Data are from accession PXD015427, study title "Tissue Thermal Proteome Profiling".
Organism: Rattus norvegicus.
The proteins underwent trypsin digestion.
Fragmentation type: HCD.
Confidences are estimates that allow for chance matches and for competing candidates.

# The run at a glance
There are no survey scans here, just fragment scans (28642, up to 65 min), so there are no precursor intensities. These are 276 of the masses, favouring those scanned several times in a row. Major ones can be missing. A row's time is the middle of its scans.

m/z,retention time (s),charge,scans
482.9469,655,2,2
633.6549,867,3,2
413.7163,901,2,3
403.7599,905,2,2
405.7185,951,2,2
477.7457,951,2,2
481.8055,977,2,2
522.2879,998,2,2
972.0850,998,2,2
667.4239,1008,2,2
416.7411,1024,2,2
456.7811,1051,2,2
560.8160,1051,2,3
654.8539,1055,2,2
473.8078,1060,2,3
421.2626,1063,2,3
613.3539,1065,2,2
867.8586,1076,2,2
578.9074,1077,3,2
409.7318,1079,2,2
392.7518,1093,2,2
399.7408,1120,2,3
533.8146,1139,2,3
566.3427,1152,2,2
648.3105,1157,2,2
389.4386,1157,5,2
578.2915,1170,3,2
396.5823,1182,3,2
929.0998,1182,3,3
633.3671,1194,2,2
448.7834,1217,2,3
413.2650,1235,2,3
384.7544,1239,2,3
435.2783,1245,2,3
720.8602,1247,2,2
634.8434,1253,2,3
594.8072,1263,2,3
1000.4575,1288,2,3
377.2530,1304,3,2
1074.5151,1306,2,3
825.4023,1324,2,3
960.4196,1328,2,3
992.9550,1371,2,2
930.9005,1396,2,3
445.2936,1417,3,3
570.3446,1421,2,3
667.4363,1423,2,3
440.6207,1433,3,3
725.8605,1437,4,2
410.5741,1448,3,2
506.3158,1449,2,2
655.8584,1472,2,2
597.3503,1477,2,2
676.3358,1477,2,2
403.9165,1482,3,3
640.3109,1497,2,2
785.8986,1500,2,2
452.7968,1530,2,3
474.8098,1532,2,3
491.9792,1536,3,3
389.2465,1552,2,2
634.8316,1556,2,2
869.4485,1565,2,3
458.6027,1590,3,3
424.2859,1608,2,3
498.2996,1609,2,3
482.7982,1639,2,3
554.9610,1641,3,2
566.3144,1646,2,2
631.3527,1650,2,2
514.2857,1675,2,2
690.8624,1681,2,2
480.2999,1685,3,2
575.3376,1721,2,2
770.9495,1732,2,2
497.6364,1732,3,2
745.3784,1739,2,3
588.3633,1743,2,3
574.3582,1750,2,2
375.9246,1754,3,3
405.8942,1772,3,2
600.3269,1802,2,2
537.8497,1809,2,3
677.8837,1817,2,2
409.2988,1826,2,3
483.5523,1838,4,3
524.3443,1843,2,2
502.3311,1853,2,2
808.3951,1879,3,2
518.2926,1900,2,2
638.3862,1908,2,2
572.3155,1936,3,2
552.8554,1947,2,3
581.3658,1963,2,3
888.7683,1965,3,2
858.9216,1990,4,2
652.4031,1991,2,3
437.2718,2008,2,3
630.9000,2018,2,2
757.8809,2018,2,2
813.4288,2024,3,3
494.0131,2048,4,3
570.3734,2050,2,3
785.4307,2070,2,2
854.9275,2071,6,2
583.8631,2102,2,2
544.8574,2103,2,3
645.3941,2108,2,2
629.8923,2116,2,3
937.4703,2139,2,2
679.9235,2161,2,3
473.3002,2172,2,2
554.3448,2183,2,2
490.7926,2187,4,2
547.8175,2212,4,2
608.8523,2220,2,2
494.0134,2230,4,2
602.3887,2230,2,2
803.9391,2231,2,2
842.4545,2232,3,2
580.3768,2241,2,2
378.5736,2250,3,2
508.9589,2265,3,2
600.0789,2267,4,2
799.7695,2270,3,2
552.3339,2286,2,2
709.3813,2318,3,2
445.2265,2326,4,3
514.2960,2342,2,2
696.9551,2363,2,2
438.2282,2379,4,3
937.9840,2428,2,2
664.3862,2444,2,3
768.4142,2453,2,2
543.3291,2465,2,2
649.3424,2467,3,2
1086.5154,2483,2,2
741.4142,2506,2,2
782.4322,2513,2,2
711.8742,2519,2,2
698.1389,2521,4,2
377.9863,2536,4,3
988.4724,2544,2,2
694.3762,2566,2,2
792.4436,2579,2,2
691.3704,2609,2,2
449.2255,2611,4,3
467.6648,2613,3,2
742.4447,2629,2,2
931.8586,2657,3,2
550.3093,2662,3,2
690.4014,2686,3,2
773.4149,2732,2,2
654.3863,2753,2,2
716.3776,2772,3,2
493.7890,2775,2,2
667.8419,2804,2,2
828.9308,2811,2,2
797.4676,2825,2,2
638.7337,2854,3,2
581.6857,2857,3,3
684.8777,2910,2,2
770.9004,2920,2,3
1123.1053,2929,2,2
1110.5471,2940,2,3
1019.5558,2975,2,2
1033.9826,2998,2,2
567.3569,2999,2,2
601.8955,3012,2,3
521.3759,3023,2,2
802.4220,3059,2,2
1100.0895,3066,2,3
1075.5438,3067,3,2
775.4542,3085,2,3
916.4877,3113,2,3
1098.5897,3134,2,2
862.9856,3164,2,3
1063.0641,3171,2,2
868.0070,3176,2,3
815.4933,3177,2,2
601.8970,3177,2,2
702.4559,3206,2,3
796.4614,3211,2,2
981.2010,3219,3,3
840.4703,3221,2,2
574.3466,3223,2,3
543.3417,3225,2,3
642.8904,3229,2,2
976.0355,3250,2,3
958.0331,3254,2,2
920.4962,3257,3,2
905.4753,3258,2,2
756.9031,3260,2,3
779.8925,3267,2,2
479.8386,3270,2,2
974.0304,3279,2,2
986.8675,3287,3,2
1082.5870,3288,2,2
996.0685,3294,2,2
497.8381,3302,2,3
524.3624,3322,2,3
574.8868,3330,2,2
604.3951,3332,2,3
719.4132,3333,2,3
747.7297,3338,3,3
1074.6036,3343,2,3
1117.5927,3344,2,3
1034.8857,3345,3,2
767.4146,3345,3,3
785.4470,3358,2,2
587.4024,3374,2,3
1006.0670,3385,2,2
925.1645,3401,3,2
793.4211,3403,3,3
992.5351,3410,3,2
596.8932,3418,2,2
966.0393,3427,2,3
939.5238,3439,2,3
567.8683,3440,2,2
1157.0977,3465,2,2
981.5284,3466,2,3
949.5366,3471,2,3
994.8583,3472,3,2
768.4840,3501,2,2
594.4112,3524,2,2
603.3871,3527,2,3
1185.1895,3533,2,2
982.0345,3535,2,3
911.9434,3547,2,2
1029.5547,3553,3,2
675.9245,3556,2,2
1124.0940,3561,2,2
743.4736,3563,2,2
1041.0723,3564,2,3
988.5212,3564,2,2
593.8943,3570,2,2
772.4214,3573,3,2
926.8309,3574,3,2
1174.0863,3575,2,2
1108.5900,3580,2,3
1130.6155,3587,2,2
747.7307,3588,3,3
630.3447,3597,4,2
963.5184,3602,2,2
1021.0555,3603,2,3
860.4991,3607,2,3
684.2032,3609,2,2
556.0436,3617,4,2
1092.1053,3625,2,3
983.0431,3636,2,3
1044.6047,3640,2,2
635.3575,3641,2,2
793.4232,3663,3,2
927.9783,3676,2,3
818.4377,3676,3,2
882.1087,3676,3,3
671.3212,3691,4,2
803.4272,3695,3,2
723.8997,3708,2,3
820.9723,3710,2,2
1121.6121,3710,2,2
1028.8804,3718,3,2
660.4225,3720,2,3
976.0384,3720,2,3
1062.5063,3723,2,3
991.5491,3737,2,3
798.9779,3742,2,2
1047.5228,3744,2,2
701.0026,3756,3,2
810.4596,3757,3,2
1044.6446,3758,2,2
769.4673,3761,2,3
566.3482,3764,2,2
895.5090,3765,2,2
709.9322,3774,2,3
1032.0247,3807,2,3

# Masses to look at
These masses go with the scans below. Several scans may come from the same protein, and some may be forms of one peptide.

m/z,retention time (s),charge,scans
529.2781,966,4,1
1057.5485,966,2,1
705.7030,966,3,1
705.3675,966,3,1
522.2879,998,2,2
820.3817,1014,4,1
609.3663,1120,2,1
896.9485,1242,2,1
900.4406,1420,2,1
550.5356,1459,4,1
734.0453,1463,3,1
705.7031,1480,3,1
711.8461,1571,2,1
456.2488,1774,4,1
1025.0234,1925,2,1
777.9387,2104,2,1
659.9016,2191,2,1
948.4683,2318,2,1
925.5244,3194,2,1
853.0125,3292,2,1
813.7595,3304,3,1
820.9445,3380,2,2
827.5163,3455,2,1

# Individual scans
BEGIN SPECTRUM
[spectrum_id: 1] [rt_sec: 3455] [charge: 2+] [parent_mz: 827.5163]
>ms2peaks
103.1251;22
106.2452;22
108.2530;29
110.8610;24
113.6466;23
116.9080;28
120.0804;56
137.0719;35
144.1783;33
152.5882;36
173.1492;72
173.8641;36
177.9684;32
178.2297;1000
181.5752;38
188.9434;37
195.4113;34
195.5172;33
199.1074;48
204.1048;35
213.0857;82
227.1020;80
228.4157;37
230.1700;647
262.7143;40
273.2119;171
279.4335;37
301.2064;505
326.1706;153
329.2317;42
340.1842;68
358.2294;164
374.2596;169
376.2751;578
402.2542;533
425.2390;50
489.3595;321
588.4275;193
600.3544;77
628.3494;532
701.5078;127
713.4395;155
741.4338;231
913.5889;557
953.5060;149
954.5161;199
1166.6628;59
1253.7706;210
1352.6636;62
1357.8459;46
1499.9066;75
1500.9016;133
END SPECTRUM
Peak assignments:
y1 +K(tmt)	376.2751
y2 +L	489.3595
y3 +V	588.4275
y4 +I	701.5078
y6 +PD	913.5889
b1 +(tmt)-A	301.2064
b2 +T	402.2542
b4 +PE	628.3494
b5 +I	741.4338
b7 +PD	953.5060
a1	273.2119
a2	374.2596
a4	600.3544
a5	713.4395
int TP	199.1074
int PD	213.0857
int PE	227.1020
int IPD	326.1706
int PEI	340.1842
int PDIV	425.2390
intact tag	230.1700
Candidate: (tmt)-ATPEIPDIVLK(tmt)
Probability correct: 0.99
Other contenders: n/a
Protein: MIA SH3 domain ER export factor 3 (Mia3, A0ABK0LMS4)

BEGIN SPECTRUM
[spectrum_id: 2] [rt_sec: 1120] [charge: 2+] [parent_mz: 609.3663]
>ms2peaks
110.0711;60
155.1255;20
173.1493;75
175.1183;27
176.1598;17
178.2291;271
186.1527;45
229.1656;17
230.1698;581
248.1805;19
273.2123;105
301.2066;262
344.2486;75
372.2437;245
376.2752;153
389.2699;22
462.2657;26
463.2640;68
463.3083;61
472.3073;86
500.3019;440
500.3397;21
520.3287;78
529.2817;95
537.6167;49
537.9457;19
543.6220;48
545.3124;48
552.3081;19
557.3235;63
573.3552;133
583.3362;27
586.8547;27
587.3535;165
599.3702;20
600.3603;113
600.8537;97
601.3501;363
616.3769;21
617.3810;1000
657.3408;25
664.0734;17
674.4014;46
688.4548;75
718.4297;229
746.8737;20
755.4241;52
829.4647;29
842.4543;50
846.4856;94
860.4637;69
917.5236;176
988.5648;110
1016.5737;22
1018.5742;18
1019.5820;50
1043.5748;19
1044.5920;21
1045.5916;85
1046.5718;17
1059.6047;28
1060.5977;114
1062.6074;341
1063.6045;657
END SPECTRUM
Peak assignments:
y1 +K(tmt)	376.2752
y2 +S	463.3083
y3 +G	520.3287
y4 +P	617.3810
y5 +T	718.4297
y6 +Q	846.4856
y7 +A	917.5236
b1 +(tmt)-A	301.2066
b2 +A	372.2437
b3 +Q	500.3019
b4 +T	601.3501
b6 +PG	755.4241
b7 +S	842.4543
y4-H2O	599.3702
y6-NH3	829.4647
b4-H2O	583.3362
a1	273.2123
a2	344.2486
a3	472.3073
a4	573.3552
parent-H2O 2+	600.3603
parent-NH3 2+	600.8537
intact tag	230.1698
Candidate: (tmt)-AAQTPGSK(tmt)
Probability correct: 0.99
Other contenders: n/a
Protein: MIA SH3 domain ER export factor 3 (Mia3, A0ABK0LMS4)

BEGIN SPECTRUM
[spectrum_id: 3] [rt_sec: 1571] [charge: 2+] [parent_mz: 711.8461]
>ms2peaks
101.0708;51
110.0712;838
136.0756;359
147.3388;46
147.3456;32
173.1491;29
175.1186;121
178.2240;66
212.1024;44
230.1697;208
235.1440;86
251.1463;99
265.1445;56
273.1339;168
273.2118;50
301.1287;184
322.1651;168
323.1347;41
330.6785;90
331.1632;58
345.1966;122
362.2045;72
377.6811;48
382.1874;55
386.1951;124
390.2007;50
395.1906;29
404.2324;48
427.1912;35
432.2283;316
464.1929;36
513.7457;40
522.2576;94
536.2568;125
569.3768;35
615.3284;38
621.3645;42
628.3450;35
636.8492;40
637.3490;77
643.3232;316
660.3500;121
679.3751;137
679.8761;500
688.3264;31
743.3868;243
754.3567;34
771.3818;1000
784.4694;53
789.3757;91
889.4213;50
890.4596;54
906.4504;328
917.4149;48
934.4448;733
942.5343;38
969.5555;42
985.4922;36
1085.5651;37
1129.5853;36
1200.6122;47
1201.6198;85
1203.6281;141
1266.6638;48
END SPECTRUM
Peak assignments:
b1 +(tmt)-D	345.1966
b2 +S	432.2283
b4 +PN	643.3232
b5 +Q	771.3818
b6 +Y	934.4448
b7 2+ +H	536.2568
b5-NH3	754.3567
b6-NH3	917.4149
a2	404.2324
a4	615.3284
a5	743.3868
a6	906.4504
int PN	212.1024
int YH-CO	273.1339
int YH	301.1287
int SPNQ	427.1912
int YHY	464.1929
immonium Q	101.0708
immonium H	110.0712
immonium Y	136.0756
intact tag	230.1697
Candidate: (tmt)-DSPNQYHYVA
Probability correct: 0.98
Other contenders: n/a
Protein: Cullin-4A (Cul4a, B2RYJ3)

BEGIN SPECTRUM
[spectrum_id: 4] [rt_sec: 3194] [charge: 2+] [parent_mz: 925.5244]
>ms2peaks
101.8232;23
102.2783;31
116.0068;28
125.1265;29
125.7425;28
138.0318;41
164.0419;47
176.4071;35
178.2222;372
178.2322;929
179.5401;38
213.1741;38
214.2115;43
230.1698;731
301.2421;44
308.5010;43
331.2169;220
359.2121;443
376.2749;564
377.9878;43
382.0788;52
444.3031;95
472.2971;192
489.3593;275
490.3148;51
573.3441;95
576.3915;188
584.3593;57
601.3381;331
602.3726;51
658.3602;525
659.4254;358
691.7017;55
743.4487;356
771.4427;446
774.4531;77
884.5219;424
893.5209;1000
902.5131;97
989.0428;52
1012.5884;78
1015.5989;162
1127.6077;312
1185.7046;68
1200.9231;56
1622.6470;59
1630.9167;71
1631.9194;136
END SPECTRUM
Peak assignments:
y1 +K(tmt)	376.2749
y2 +I	489.3593
y3 +S	576.3915
b1 +(tmt)-E	359.2121
b2 +L	472.2971
b3 +E	601.3381
b4 +G	658.3602
b5 +L	771.4427
b6 +L	884.5219
b7 +Q	1012.5884
b8 +D	1127.6077
y4-CH4SO	659.4254
y5-CH4SO	774.4531
y6-CH4SO	902.5131
y7-CH4SO	1015.5989
y9-CH4SO	1185.7046
a1	331.2169
a2	444.3031
a3	573.3441
a5	743.4487
parent-CH4SO 2+	893.5209
intact tag	230.1698
Candidate: (tmt)-ELEGLLQDM(ox)SIK(tmt)
Probability correct: 0.99
Other contenders: n/a
Protein: MIA SH3 domain ER export factor 3 (Mia3, A0ABK0LMS4)

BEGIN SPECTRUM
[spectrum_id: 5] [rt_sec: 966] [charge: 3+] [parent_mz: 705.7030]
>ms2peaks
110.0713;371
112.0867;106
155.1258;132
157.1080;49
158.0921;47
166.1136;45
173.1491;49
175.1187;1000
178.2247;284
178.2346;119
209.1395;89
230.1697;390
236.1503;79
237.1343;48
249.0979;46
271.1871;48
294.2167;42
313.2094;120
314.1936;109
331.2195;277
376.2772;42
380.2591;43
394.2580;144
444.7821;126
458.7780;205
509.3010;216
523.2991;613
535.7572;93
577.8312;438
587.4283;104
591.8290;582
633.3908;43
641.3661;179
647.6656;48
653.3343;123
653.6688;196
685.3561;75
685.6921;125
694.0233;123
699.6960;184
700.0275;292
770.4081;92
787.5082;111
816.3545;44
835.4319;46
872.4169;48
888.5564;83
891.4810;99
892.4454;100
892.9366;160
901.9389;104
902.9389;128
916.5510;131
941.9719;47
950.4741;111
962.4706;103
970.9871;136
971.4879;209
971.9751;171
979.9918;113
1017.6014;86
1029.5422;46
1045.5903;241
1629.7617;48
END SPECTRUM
Peak assignments:
y1 +R	175.1187
y2 +R	331.2195
y2 2+	166.1136
b1 +(tmt)-K(tmt)	587.4283
b1 2+	294.2167
b3 +AE	787.5082
b3 2+	394.2580
b4 +E	916.5510
b4 2+	458.7780
b5 +E	1045.5903
b5 2+	523.2991
b6 2+ +H	591.8290
b7 2+ +V	641.3661
b9 2+ +EE	770.4081
b11 2+ +ED	892.4454
y1-H2O	157.1080
y1-NH3	158.0921
y2-H2O	313.2094
y2-NH3	314.1936
y6-NH3	816.3545
a4	888.5564
a5	1017.6014
parent-NH3 3+	699.6960
int HV-CO	209.1395
int HV	237.1343
immonium H	110.0713
immonium R-NH3	112.0867
intact tag	230.1697
parent-NH3 3+ isotope	700.0275
Candidate: (tmt)-K(tmt)AEEEHVEEEDRR at M+1
Probability correct: 0.99
Other contenders: n/a
Protein: Erythrocyte membrane protein band 4.1-like 3 (Epb41l3, A0A8I5Y1G9)

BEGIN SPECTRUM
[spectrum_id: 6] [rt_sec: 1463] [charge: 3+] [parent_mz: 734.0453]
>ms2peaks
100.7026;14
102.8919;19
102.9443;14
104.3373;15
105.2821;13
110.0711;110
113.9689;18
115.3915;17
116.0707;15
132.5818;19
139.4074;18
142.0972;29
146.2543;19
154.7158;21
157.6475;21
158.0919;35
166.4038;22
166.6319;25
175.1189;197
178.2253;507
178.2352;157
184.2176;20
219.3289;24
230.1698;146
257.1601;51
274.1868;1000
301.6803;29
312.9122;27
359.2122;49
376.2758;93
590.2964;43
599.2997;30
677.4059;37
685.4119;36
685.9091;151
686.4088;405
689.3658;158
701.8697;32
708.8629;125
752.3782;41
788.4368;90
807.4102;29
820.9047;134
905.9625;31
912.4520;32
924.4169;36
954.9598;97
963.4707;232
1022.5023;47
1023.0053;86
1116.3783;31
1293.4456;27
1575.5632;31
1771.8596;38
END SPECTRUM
Peak assignments:
y1 +R	175.1189
y2 +V	274.1868
y8	912.4520
y10 2+ +RE	599.2997
b1 +(tmt)-E	359.2122
b4 +SGS	590.2964
b5 +V	689.3658
b6 +V	788.4368
b11 2+	708.8629
b12 2+ +S	752.3782
b13 2+ +H	820.9047
b15 2+ +VA	905.9625
b16 2+ +D	963.4707
y1-NH3	158.0919
y2-NH3	257.1601
b16-NH3 2+	954.9598
immonium H	110.0711
intact tag	230.1698
Candidate: (tmt)-ESGSVVVDREESHVADVR at M+1
Probability correct: 0.99
Other contenders: n/a
Protein: MIA SH3 domain ER export factor 3 (Mia3, A0ABK0LMS4)

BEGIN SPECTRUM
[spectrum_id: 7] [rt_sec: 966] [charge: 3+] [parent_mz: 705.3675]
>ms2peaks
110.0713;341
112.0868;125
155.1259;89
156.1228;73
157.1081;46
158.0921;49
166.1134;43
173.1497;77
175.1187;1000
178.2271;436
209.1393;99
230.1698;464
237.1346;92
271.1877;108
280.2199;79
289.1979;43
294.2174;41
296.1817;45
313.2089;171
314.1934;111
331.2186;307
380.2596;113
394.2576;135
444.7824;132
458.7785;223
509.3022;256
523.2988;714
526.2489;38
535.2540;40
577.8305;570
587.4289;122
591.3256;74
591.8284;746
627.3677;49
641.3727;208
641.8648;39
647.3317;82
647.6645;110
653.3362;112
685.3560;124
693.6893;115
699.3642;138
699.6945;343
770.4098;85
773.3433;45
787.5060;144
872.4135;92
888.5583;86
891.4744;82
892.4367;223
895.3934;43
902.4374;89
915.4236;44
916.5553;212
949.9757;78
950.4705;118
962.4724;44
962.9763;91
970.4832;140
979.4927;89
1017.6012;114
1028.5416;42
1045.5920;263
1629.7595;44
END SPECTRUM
Peak assignments:
y1 +R	175.1187
y2 +R	331.2186
y2 2+	166.1134
y8 2+	535.2540
b1 +(tmt)-K(tmt)	587.4289
b1 2+	294.2174
b3 +AE	787.5060
b3 2+	394.2576
b4 +E	916.5553
b4 2+	458.7785
b5 +E	1045.5920
b5 2+	523.2988
b6 2+ +H	591.8284
b9 2+ +VEE	770.4098
b11 2+ +ED	892.4367
b12 2+ +R	970.4832
y1-H2O	157.1081
y1-NH3	158.0921
y2-H2O	313.2089
y2-NH3	314.1934
y7-NH3	915.4236
y8-H2O 2+	526.2489
a4	888.5583
a5	1017.6012
parent-H2O 3+	699.3642
parent-NH3 3+	699.6945
int HV-CO	209.1393
int HV	237.1346
immonium H	110.0713
immonium R-NH3	112.0868
intact tag	230.1698
Candidate: (tmt)-K(tmt)AEEEHVEEEDRR
Probability correct: 0.99
Other contenders: n/a
Protein: Erythrocyte membrane protein band 4.1-like 3 (Epb41l3, A0A8I5Y1G9)

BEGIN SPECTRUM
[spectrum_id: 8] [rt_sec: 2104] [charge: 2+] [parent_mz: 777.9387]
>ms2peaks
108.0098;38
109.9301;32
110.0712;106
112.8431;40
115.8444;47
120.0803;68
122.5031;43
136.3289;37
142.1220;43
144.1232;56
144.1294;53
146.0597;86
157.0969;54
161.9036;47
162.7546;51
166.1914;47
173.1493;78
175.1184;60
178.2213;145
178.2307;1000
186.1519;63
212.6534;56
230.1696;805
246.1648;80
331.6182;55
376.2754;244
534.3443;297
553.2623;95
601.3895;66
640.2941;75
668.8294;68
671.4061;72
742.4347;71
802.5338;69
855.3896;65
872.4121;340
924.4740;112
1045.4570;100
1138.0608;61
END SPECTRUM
Peak assignments: none made
Candidate: unidentified

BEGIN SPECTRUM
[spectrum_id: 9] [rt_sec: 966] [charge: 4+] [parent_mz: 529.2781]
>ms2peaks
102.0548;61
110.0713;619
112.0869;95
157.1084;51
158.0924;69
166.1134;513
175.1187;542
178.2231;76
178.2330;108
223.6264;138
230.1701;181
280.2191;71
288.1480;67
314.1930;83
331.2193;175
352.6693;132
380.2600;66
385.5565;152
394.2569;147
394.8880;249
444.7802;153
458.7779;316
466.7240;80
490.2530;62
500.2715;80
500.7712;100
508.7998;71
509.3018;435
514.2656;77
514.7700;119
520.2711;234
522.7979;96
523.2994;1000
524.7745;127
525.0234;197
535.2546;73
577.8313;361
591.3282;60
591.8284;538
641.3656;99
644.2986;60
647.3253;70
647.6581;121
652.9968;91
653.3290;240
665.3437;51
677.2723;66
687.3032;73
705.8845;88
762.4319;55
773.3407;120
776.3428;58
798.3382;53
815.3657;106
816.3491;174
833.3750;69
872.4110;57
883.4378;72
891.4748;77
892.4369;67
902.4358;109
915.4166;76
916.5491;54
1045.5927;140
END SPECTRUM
Same neutral mass as scan 7, in a different charge state and at about the same time. The peaks in common include that scan's b5, b5 2+, b6 2+, b11 2+, y1, y2, y2 2+ and y8 2+.
Peak assignments:
y1 +R	175.1187
y2 +R	331.2193
y2 2+	166.1134
y3 2+ +D	223.6264
y4 2+ +E	288.1480
y5 2+ +E	352.6693
y6 +E	833.3750
y7 2+ +V	466.7240
y8 2+ +H	535.2546
b3 2+ +(tmt)-K(tmt)AE	394.2569
b4 +E	916.5491
b4 2+	458.7779
b5 +E	1045.5927
b5 2+	523.2994
b6 2+ +H	591.8284
b6 3+	394.8880
b7 2+ +V	641.3656
b8 2+ +E	705.8845
b11 2+ +EED	892.4369
b12 3+ +R	647.3253
y1-H2O	157.1084
y1-NH3	158.0924
y2-NH3	314.1930
y5-NH3	687.3032
y6-H2O	815.3657
y6-NH3	816.3491
y7-NH3	915.4166
b11-H2O 2+	883.4378
parent-H2O 4+	524.7745
parent-NH3 4+	525.0234
immonium E	102.0548
immonium H	110.0713
immonium R-NH3	112.0869
intact tag	230.1701
b12 3+ isotope	647.6581
Candidate: (tmt)-K(tmt)AEEEHVEEEDRR
Probability correct: 0.99
Other contenders: n/a
Protein: Erythrocyte membrane protein band 4.1-like 3 (Epb41l3, A0A8I5Y1G9)

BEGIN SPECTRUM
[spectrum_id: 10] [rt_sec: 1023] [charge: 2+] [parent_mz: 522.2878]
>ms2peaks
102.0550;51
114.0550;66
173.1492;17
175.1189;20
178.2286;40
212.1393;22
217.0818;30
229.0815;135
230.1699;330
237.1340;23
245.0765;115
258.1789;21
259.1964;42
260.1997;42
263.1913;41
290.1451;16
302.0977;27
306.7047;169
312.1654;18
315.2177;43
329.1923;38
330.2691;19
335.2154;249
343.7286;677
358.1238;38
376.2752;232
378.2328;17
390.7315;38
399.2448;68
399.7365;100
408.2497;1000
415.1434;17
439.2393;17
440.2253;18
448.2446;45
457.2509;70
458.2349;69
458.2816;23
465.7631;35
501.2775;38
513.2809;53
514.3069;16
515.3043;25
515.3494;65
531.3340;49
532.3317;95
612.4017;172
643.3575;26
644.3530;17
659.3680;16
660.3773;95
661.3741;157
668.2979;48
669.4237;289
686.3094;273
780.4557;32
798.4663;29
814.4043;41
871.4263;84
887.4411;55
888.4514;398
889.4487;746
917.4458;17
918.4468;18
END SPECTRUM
Peak assignments:
y1 +K(tmt)	376.2752
y4 2+ +GPR	343.7286
y5 2+ +E	408.2497
y6 2+ +D	465.7631
b1 +(ac)-A	114.0550
b2 +D	229.0815
b3 +E	358.1238
b4 +G	415.1434
b6 +PR	668.2979
y2-NH3	515.3494
y3-NH3	612.4017
y4-NH3	669.4237
y4-NH3 2+	335.2154
y5-NH3	798.4663
y5-H2O 2+	399.2448
y5-NH3 2+	399.7365
y6-NH3 2+	457.2509
parent-H2O 2+	513.2809
int DE-CO	217.0818
int DE	245.0765
int DEG	302.0977
int EGPR	440.2253
immonium E	102.0550
intact tag	230.1699
Candidate: (ac)-ADEGPRK(tmt)
Probability correct: 0.95
Other contenders: n/a
Protein: Cullin-4A (Cul4a, B2RYJ3)

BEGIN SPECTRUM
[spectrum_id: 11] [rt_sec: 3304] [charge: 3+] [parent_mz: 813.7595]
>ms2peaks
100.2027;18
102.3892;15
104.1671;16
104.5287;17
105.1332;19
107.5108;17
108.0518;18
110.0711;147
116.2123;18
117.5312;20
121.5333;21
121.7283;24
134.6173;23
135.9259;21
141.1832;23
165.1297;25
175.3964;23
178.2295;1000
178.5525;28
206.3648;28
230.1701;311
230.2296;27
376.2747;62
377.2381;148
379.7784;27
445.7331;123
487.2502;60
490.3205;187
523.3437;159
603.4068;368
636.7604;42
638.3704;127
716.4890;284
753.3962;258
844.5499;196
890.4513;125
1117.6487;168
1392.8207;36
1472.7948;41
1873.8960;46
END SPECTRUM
Peak assignments:
y1 +K(tmt)	376.2747
y2 +F	523.3437
y3 +D	638.3704
y4 +D	753.3962
y5 +H	890.4513
y5 2+	445.7331
b1 +(tmt)-F	377.2381
b2 +I	490.3205
b3 +L	603.4068
b4 +I	716.4890
b5 +Q	844.5499
b8 +ASD	1117.6487
immonium H	110.0711
intact tag	230.1701
Candidate: (tmt)-FILIQASDVGEM(ox)HDDFK(tmt)
Probability correct: 0.99
Other contenders: n/a
Protein: Gasdermin A (Gsdma, D3ZA32)

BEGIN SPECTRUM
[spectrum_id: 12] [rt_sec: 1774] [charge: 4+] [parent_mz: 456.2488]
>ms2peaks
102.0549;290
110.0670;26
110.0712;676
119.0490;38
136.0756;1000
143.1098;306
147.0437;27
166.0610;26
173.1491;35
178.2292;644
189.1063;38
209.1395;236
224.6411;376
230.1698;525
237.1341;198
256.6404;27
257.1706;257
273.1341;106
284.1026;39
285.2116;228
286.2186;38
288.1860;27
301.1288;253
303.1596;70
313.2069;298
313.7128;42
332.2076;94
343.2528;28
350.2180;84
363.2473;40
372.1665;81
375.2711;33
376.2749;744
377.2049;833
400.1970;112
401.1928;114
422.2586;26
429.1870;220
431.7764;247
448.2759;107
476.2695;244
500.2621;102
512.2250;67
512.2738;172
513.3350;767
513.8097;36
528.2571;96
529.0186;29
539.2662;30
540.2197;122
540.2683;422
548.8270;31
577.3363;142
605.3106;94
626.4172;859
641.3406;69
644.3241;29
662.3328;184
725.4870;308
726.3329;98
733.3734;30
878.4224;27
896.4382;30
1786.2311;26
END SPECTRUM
Peak assignments:
y1 +K(tmt)	376.2749
y2 +H	513.3350
y2 2+	257.1706
y3 +L	626.4172
y3 2+	313.7128
y4 +V	725.4870
y4 2+	363.2473
y5 2+ +H	431.7764
y5 3+	288.1860
y7 2+ +AY	548.8270
y8 2+ +G	577.3363
b1 +(tmt)-M(ox)	377.2049
b2 +Y	540.2683
b4 +EG	726.3329
b2-CH4SO	476.2695
b3-CH4SO	605.3106
b4-CH4SO	662.3328
b5-CH4SO	733.3734
b6-CH4SO	896.4382
a2	512.2738
int HV-CO	209.1395
int HV	237.1341
int YH-CO	273.1341
int YH	301.1288
int HVL	350.2180
int AYH	372.1665
int YHV	400.1970
int GAYH	429.1870
immonium E	102.0549
immonium H	110.0712
immonium Y	136.0756
intact tag	230.1698
Candidate: (tmt)-M(ox)YEGAYHVLHK(tmt)
Probability correct: 0.99
Other contenders: n/a
Protein: Monoglyceride lipase (Mgll, Q8R431)

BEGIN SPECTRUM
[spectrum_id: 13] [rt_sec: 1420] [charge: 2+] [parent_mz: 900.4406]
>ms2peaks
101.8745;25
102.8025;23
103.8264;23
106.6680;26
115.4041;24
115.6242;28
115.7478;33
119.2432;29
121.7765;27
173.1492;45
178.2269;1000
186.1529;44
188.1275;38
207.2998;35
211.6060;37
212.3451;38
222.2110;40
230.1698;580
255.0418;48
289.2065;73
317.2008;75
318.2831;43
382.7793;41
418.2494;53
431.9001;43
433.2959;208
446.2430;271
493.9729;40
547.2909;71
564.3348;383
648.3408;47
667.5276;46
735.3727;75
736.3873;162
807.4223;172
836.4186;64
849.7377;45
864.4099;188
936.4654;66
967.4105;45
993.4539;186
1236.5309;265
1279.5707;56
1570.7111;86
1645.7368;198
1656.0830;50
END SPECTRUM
Peak assignments:
y2 +GK(tmt)	433.2959
y3 +M	564.3348
y5 +GD	736.3873
y6 +A	807.4223
y7 +E	936.4654
b1 +(tmt)-S	317.2008
b2 +E	446.2430
b3 +T	547.2909
b4 +T	648.3408
b5 +S	735.3727
b6 +E	864.4099
b7 +E	993.4539
b10 +AGD	1236.5309
a1	289.2065
a2	418.2494
a6	836.4186
intact tag	230.1698
Candidate: (tmt)-SETTSEEAGDMGK(tmt)
Probability correct: 0.99
Other contenders: n/a
Protein: MIA SH3 domain ER export factor 3 (Mia3, A0ABK0LMS4)

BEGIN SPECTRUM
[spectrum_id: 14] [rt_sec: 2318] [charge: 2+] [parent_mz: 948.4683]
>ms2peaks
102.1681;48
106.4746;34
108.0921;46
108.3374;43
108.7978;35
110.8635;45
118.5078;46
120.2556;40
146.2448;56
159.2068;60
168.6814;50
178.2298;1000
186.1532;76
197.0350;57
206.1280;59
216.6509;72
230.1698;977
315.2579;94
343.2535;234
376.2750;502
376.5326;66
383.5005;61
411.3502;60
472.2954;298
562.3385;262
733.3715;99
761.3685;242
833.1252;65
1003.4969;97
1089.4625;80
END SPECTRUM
Peak assignments:
y1 +K(tmt)	376.2750
y3 +AD	562.3385
b1 +(tmt)-L	343.2535
b2 +E	472.2954
b4 +C(cam)E	761.3685
b6 +LE	1003.4969
a1	315.2579
a4	733.3715
intact tag	230.1698
Candidate: (tmt)-LEC(cam)ELESEDADK(tmt)
Probability correct: 0.99
Other contenders: n/a
Protein: MIA SH3 domain ER export factor 3 (Mia3, A0ABK0LMS4)

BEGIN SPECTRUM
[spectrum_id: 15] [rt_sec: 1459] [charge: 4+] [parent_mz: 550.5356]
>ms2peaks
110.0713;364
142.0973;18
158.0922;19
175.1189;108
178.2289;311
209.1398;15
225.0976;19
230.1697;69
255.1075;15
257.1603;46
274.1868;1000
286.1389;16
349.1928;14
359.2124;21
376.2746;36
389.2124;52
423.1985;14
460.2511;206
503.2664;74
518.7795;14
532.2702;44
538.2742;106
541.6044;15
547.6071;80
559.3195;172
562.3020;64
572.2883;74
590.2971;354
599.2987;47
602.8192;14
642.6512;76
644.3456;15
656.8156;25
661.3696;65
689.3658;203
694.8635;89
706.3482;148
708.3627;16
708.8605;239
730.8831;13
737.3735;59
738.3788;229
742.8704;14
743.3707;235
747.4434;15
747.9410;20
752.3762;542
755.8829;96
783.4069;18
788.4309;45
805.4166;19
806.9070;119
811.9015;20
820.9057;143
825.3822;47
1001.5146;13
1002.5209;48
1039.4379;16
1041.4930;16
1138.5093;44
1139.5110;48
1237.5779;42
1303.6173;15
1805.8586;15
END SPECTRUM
Peak assignments:
y1 +R	175.1189
y2 +V	274.1868
y3 +D	389.2124
y4 +A	460.2511
y5 +V	559.3195
y7 +SH	783.4069
y9 +EE	1041.4930
y10 2+ +R	599.2987
y11 2+ +D	656.8156
y12 2+ +V	706.3482
y13 2+ +V	755.8829
y14 2+ +V	805.4166
b1 +(tmt)-E	359.2124
b3 +SG	503.2664
b4 +S	590.2971
b5 +V	689.3658
b6 +V	788.4309
b8 +VD	1002.5209
b10 2+ +RE	644.3456
b11 2+ +E	708.8605
b12 2+ +S	752.3762
b13 2+ +H	820.9057
b13 3+	547.6071
b16 3+ +VAD	642.6512
y1-NH3	158.0922
y2-NH3	257.1603
b4-H2O	572.2883
b12-H2O 2+	743.3707
b13-H2O 2+	811.9015
a4	562.3020
a5	661.3696
int SH	225.0976
int VAD	286.1389
int HVAD	423.1985
immonium H	110.0713
intact tag	230.1697
Candidate: (tmt)-ESGSVVVDREESHVADVR
Probability correct: 0.99
Other contenders: n/a
Protein: MIA SH3 domain ER export factor 3 (Mia3, A0ABK0LMS4)

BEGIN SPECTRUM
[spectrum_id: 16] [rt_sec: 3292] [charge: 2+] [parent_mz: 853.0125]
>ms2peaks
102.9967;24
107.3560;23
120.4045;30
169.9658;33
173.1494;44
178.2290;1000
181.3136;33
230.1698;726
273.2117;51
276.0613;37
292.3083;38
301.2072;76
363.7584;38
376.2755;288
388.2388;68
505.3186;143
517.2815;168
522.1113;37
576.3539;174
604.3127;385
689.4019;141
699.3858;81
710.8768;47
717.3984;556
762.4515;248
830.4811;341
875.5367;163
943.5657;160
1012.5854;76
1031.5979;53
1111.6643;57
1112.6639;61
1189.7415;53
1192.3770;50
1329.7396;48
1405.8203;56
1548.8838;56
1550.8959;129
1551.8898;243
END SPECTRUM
Peak assignments:
y1 +K(tmt)	376.2755
y2 +E	505.3186
y3 +A	576.3539
y5 +SV	762.4515
y6 +L	875.5367
b1 +(tmt)-A	301.2072
b2 +S	388.2388
b3 +E	517.2815
b4 +S	604.3127
b5 +L	717.3984
b6 +I	830.4811
b7 +L	943.5657
b11	1329.7396
b5-H2O	699.3858
b8-H2O	1012.5854
b9-H2O	1111.6643
a1	273.2117
a5	689.4019
intact tag	230.1698
b9-H2O isotope	1112.6639
Candidate: (tmt)-ASESLILSVAEK(tmt)
Probability correct: 0.99
Other contenders: n/a
Protein: MIA SH3 domain ER export factor 3 (Mia3, A0ABK0LMS4)

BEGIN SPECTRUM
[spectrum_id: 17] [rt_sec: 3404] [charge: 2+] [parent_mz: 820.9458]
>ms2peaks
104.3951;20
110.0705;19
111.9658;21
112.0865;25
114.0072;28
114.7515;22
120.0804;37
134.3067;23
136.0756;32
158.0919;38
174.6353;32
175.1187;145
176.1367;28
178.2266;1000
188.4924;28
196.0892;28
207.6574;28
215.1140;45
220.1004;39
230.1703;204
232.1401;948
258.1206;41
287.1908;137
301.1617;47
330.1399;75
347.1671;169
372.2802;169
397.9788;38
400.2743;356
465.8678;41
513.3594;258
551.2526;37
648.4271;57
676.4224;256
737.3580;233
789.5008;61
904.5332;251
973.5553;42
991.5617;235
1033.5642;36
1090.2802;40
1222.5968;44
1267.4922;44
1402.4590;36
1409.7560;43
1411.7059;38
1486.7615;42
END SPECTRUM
Peak assignments:
y1 +R	175.1187
y2 +G	232.1401
y3 +N(deam)	347.1671
y5 +GF	551.2526
y7 +SV	737.3580
b1 +(tmt)-G	287.1908
b2 +I	400.2743
b3 +L	513.3594
b4 +Y	676.4224
b5 +I	789.5008
b6 +D	904.5332
b7 +S	991.5617
b11	1409.7560
y1-NH3	158.0919
y2-NH3	215.1140
y3-NH3	330.1399
b7-H2O	973.5553
a2	372.2802
a4	648.4271
immonium R-NH3	112.0865
immonium F	120.0804
immonium Y	136.0756
intact tag	230.1703
Candidate: (tmt)-GILYIDSVGFN(deam)GR
Probability correct: 0.99
Other contenders: n/a
Protein: Pantothenate kinase 2 (Pank2, F1LT70)

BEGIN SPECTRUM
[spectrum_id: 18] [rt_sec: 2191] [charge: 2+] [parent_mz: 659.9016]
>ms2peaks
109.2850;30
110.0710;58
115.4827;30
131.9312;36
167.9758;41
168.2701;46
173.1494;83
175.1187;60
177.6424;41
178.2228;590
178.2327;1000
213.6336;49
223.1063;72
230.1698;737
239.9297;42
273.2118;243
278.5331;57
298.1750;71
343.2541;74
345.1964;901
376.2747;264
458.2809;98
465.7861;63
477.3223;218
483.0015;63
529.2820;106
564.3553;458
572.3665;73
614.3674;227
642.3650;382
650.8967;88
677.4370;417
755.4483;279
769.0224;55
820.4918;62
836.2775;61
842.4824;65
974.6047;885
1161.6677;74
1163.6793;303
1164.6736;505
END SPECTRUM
Peak assignments:
y1 +K(tmt)	376.2747
y2 +T	477.3223
y3 +S	564.3553
y4 +L	677.4370
y7 +PSL	974.6047
b1 +(tmt)-D	345.1964
b3 +PS	529.2820
b4 +L	642.3650
b5 +L	755.4483
b6 +S	842.4824
a4	614.3674
parent-H2O 2+	650.8967
int PSL	298.1750
intact tag	230.1698
Candidate: (tmt)-DPSLLSTK(tmt)
Probability correct: 0.75
Other contenders: (tmt)-DPSIISTK(tmt) - 0.20
The I/L forms fit the peaks equally well.
Protein: Neuron navigator 1 (Nav1, D4A5I4)

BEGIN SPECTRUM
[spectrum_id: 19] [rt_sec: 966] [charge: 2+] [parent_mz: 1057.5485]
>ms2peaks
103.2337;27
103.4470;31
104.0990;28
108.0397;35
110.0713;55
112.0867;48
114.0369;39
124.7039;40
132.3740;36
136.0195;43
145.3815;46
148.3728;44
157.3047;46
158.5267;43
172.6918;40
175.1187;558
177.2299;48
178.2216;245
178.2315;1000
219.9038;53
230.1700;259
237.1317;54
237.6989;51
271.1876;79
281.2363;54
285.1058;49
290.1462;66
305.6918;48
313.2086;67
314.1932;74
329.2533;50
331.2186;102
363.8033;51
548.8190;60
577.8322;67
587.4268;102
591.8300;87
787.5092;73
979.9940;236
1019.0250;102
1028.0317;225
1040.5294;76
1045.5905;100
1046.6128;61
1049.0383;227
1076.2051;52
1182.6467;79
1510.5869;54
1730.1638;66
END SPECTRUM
Same neutral mass as scan 9, at another charge and at about the same time. Recurring here: that scan's b5, b6 2+, y1 and y2.
Peak assignments:
y1 +R	175.1187
y2 +R	331.2186
b1 +(tmt)-K(tmt)	587.4268
b3 +AE	787.5092
b5 +EE	1045.5905
b6 +H	1182.6467
b6 2+	591.8300
y2-H2O	313.2086
y2-NH3	314.1932
parent-NH3 2+	1049.0383
immonium H	110.0713
immonium R-NH3	112.0867
intact tag	230.1700
Candidate: (tmt)-K(tmt)AEEEHVEEEDRR
Probability correct: 0.99
Other contenders: n/a
Protein: Erythrocyte membrane protein band 4.1-like 3 (Epb41l3, A0A8I5Y1G9)

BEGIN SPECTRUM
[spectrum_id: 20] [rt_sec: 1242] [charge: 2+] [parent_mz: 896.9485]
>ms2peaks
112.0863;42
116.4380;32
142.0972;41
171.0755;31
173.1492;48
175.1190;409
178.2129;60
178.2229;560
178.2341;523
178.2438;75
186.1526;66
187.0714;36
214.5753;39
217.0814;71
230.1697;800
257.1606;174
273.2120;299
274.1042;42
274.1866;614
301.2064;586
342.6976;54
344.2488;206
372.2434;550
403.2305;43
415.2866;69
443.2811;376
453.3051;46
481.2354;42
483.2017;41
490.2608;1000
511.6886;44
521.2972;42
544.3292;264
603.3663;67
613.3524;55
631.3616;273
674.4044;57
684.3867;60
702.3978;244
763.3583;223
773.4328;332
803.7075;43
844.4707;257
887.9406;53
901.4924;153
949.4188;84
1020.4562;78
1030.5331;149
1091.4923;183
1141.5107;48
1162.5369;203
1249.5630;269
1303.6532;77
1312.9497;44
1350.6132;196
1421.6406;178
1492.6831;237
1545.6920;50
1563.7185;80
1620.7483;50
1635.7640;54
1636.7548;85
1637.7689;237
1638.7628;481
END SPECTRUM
Peak assignments:
y1 +R	175.1190
y2 +V	274.1866
y3 +E	403.2305
y4 +S	490.2608
y7 +SAD	763.3583
y9 +GE	949.4188
y10 +A	1020.4562
y11 +A	1091.4923
y12 +A	1162.5369
y13 +S	1249.5630
y14 +T	1350.6132
y15 +A	1421.6406
y16 +A	1492.6831
b1 +(tmt)-A	301.2064
b2 +A	372.2434
b3 +A	443.2811
b4 +T	544.3292
b5 +S	631.3616
b6 +A	702.3978
b7 +A	773.4328
b8 +A	844.4707
b9 +G	901.4924
b10 +E	1030.5331
y2-NH3	257.1606
b5-H2O	613.3524
b6-H2O	684.3867
a1	273.2120
a2	344.2488
a3	415.2866
a5	603.3663
a6	674.4044
parent-H2O 2+	887.9406
int GE	187.0714
int ES	217.0814
int GES	274.1042
immonium R-NH3	112.0863
intact tag	230.1697
Candidate: (tmt)-AAATSAAAGESADSEVR
Probability correct: 0.99
Other contenders: n/a
Protein: Pantothenate kinase 2 (Pank2, F1LT70)

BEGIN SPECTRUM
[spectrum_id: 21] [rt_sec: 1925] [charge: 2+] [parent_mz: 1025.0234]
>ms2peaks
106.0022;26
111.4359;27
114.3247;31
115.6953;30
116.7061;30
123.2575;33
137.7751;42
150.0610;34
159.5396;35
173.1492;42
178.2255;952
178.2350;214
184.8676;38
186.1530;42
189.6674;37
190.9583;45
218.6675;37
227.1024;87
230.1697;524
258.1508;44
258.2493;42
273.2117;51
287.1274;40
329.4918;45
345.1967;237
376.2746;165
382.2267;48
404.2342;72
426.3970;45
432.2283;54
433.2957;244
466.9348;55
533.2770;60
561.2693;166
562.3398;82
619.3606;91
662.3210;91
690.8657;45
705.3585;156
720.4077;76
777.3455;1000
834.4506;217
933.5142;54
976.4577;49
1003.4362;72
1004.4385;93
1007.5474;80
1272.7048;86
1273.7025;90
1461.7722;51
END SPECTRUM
Peak assignments:
y1 +K(tmt)	376.2746
y2 +G	433.2957
y3 +E	562.3398
y4 +G	619.3606
y5 +T	720.4077
y6 +N	834.4506
y7 +V	933.5142
y10 +PEL	1272.7048
b1 +(tmt)-D	345.1967
b2 +S	432.2283
b3 +E	561.2693
b4 +T	662.3210
b5 +D	777.3455
b7 +PE	1003.4362
a2	404.2342
a3	533.2770
int PE	227.1024
intact tag	230.1697
y10 isotope	1273.7025
Candidate: (tmt)-DSETDPELVNTGEGK(tmt)
Probability correct: 0.99
Other contenders: n/a
Protein: MIA SH3 domain ER export factor 3 (Mia3, A0ABK0LMS4)

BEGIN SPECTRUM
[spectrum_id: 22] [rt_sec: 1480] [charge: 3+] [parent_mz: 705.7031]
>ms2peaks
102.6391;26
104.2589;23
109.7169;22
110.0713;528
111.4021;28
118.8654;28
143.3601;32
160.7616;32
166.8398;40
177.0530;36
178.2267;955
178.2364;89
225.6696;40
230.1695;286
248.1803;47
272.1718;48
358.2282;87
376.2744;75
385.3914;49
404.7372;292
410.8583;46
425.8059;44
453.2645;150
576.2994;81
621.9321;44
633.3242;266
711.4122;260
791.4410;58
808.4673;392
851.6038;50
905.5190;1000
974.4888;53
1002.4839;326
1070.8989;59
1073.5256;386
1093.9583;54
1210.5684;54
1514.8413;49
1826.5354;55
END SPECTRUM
Peak assignments:
y2 +PR	272.1718
y6	711.4122
y7 +P	808.4673
y7 2+	404.7372
y8 +P	905.5190
y8 2+	453.2645
b1 +(tmt)-Q	358.2282
b3 +SM	576.2994
b4 +G	633.3242
b8	1002.4839
b9 +A	1073.5256
b10 +H	1210.5684
y7-NH3	791.4410
a8	974.4888
immonium H	110.0713
intact tag	230.1695
Candidate: (tmt)-QSMGPSGQAHPPPQTLPR
Probability correct: 0.99
Other contenders: n/a
Protein: RNA-binding protein 12 (Rbm12, A0A9K3Y8G9)

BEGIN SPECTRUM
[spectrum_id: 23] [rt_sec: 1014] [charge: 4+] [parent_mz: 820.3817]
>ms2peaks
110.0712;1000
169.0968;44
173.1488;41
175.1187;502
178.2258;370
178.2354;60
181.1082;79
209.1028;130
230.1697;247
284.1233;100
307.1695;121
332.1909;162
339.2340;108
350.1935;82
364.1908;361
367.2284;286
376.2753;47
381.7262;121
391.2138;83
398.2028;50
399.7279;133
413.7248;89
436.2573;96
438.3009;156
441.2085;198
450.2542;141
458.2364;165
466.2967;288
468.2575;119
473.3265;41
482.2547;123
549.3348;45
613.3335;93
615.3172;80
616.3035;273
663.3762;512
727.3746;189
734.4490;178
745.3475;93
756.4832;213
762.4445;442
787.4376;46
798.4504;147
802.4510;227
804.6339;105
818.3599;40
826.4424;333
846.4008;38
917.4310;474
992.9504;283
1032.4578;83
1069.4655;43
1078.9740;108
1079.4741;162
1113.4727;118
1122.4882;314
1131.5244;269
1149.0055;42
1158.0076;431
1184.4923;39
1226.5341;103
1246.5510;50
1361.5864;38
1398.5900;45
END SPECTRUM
Peak assignments:
y1 +R	175.1187
y4 +PAD	458.2364
y6 +SA	616.3035
y7 +E	745.3475
y8 +T	846.4008
y9 +A	917.4310
y10 +D	1032.4578
y11 +V	1131.5244
y12 +D	1246.5510
y13 +D	1361.5864
y19 2+	992.9504
y21 2+ +GD	1078.9740
y22 2+ +S	1122.4882
y23 2+ +A	1158.0076
y24 2+ +H	1226.5341
b1 +(tmt)-H	367.2284
b2 +V	466.2967
b3 +M(ox)	613.3335
b3 2+	307.1695
b4 +N	727.3746
b4 2+	364.1908
b5 +V	826.4424
b5 2+	413.7248
b6 2+ +H	482.2547
y4-NH3	441.2085
y23-H2O 2+	1149.0055
b3-CH4SO	549.3348
b4-CH4SO	663.3762
b5-CH4SO	762.4445
a1	339.2340
a2	438.3009
a5	798.4504
int AP	169.0968
int HA-CO	181.1082
int HA	209.1028
int PAD	284.1233
immonium H	110.0712
intact tag	230.1697
y21 2+ isotope	1079.4741
Candidate: (tmt)-HVM(ox)NVHASGDASHTARDDVDATESAPADR at M+1
Probability correct: 0.99
Other contenders: n/a
Protein: Erythrocyte membrane protein band 4.1-like 3 (Epb41l3, A0A8I5Y1G9)

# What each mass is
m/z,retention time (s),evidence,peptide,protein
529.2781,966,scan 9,(tmt)-K(tmt)AEEEHVEEEDRR,Epb41l3
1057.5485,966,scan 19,(tmt)-K(tmt)AEEEHVEEEDRR,Epb41l3
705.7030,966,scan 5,(tmt)-K(tmt)AEEEHVEEEDRR at M+1,Epb41l3
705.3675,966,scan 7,(tmt)-K(tmt)AEEEHVEEEDRR,Epb41l3
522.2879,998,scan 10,(ac)-ADEGPRK(tmt),Cul4a
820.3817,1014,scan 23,(tmt)-HVM(ox)NVHASGDASHTARDDVDATESAPADR at M+1,Epb41l3
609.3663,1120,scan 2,(tmt)-AAQTPGSK(tmt),Mia3
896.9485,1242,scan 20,(tmt)-AAATSAAAGESADSEVR,Pank2
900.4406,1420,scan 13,(tmt)-SETTSEEAGDMGK(tmt),Mia3
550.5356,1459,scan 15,(tmt)-ESGSVVVDREESHVADVR,Mia3
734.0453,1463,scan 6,(tmt)-ESGSVVVDREESHVADVR at M+1,Mia3
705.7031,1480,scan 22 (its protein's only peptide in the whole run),(tmt)-QSMGPSGQAHPPPQTLPR,Rbm12 (rests on one peptide)
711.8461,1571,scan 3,(tmt)-DSPNQYHYVA,Cul4a
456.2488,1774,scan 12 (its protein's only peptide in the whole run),(tmt)-M(ox)YEGAYHVLHK(tmt),Mgll (rests on one peptide)
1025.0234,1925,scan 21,(tmt)-DSETDPELVNTGEGK(tmt),Mia3
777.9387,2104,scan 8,no label,-
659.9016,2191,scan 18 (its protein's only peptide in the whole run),(tmt)-DPSLLSTK(tmt) (I or L uncertain),Nav1 (rests on one peptide)
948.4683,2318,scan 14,(tmt)-LEC(cam)ELESEDADK(tmt),Mia3
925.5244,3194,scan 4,(tmt)-ELEGLLQDM(ox)SIK(tmt),Mia3
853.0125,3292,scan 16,(tmt)-ASESLILSVAEK(tmt),Mia3
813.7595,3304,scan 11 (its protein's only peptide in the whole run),(tmt)-FILIQASDVGEM(ox)HDDFK(tmt),Gsdma (rests on one peptide)
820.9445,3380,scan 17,(tmt)-GILYIDSVGFN(deam)GR,Pank2
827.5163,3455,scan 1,(tmt)-ATPEIPDIVLK(tmt),Mia3

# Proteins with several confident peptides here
- Scans 1, 2, 4, 6, 13, 14, 15, 16 and 21: 8 peptides of MIA SH3 domain ER export factor 3 (Mia3, A0ABK0LMS4). These scans cover residues 446-460, 777-807, 822-829, 894-904, 935-946, 969-980 and 1481-1492 of its 1968 residues.
- Scans 3 and 10: 2 peptides of Cullin-4A (Cul4a, B2RYJ3). These scans cover residues 2-8 and 750-759 of its 759 residues.
- Scans 5, 7, 9, 19 and 23: 2 peptides of Erythrocyte membrane protein band 4.1-like 3 (Epb41l3, A0A8I5Y1G9). These scans cover residues 494-506 and 665-693 of its 892 residues.
- Scans 17 and 20: 2 peptides of Pantothenate kinase 2 (Pank2, F1LT70). These scans cover residues 29-45 and 231-243 of its 456 residues.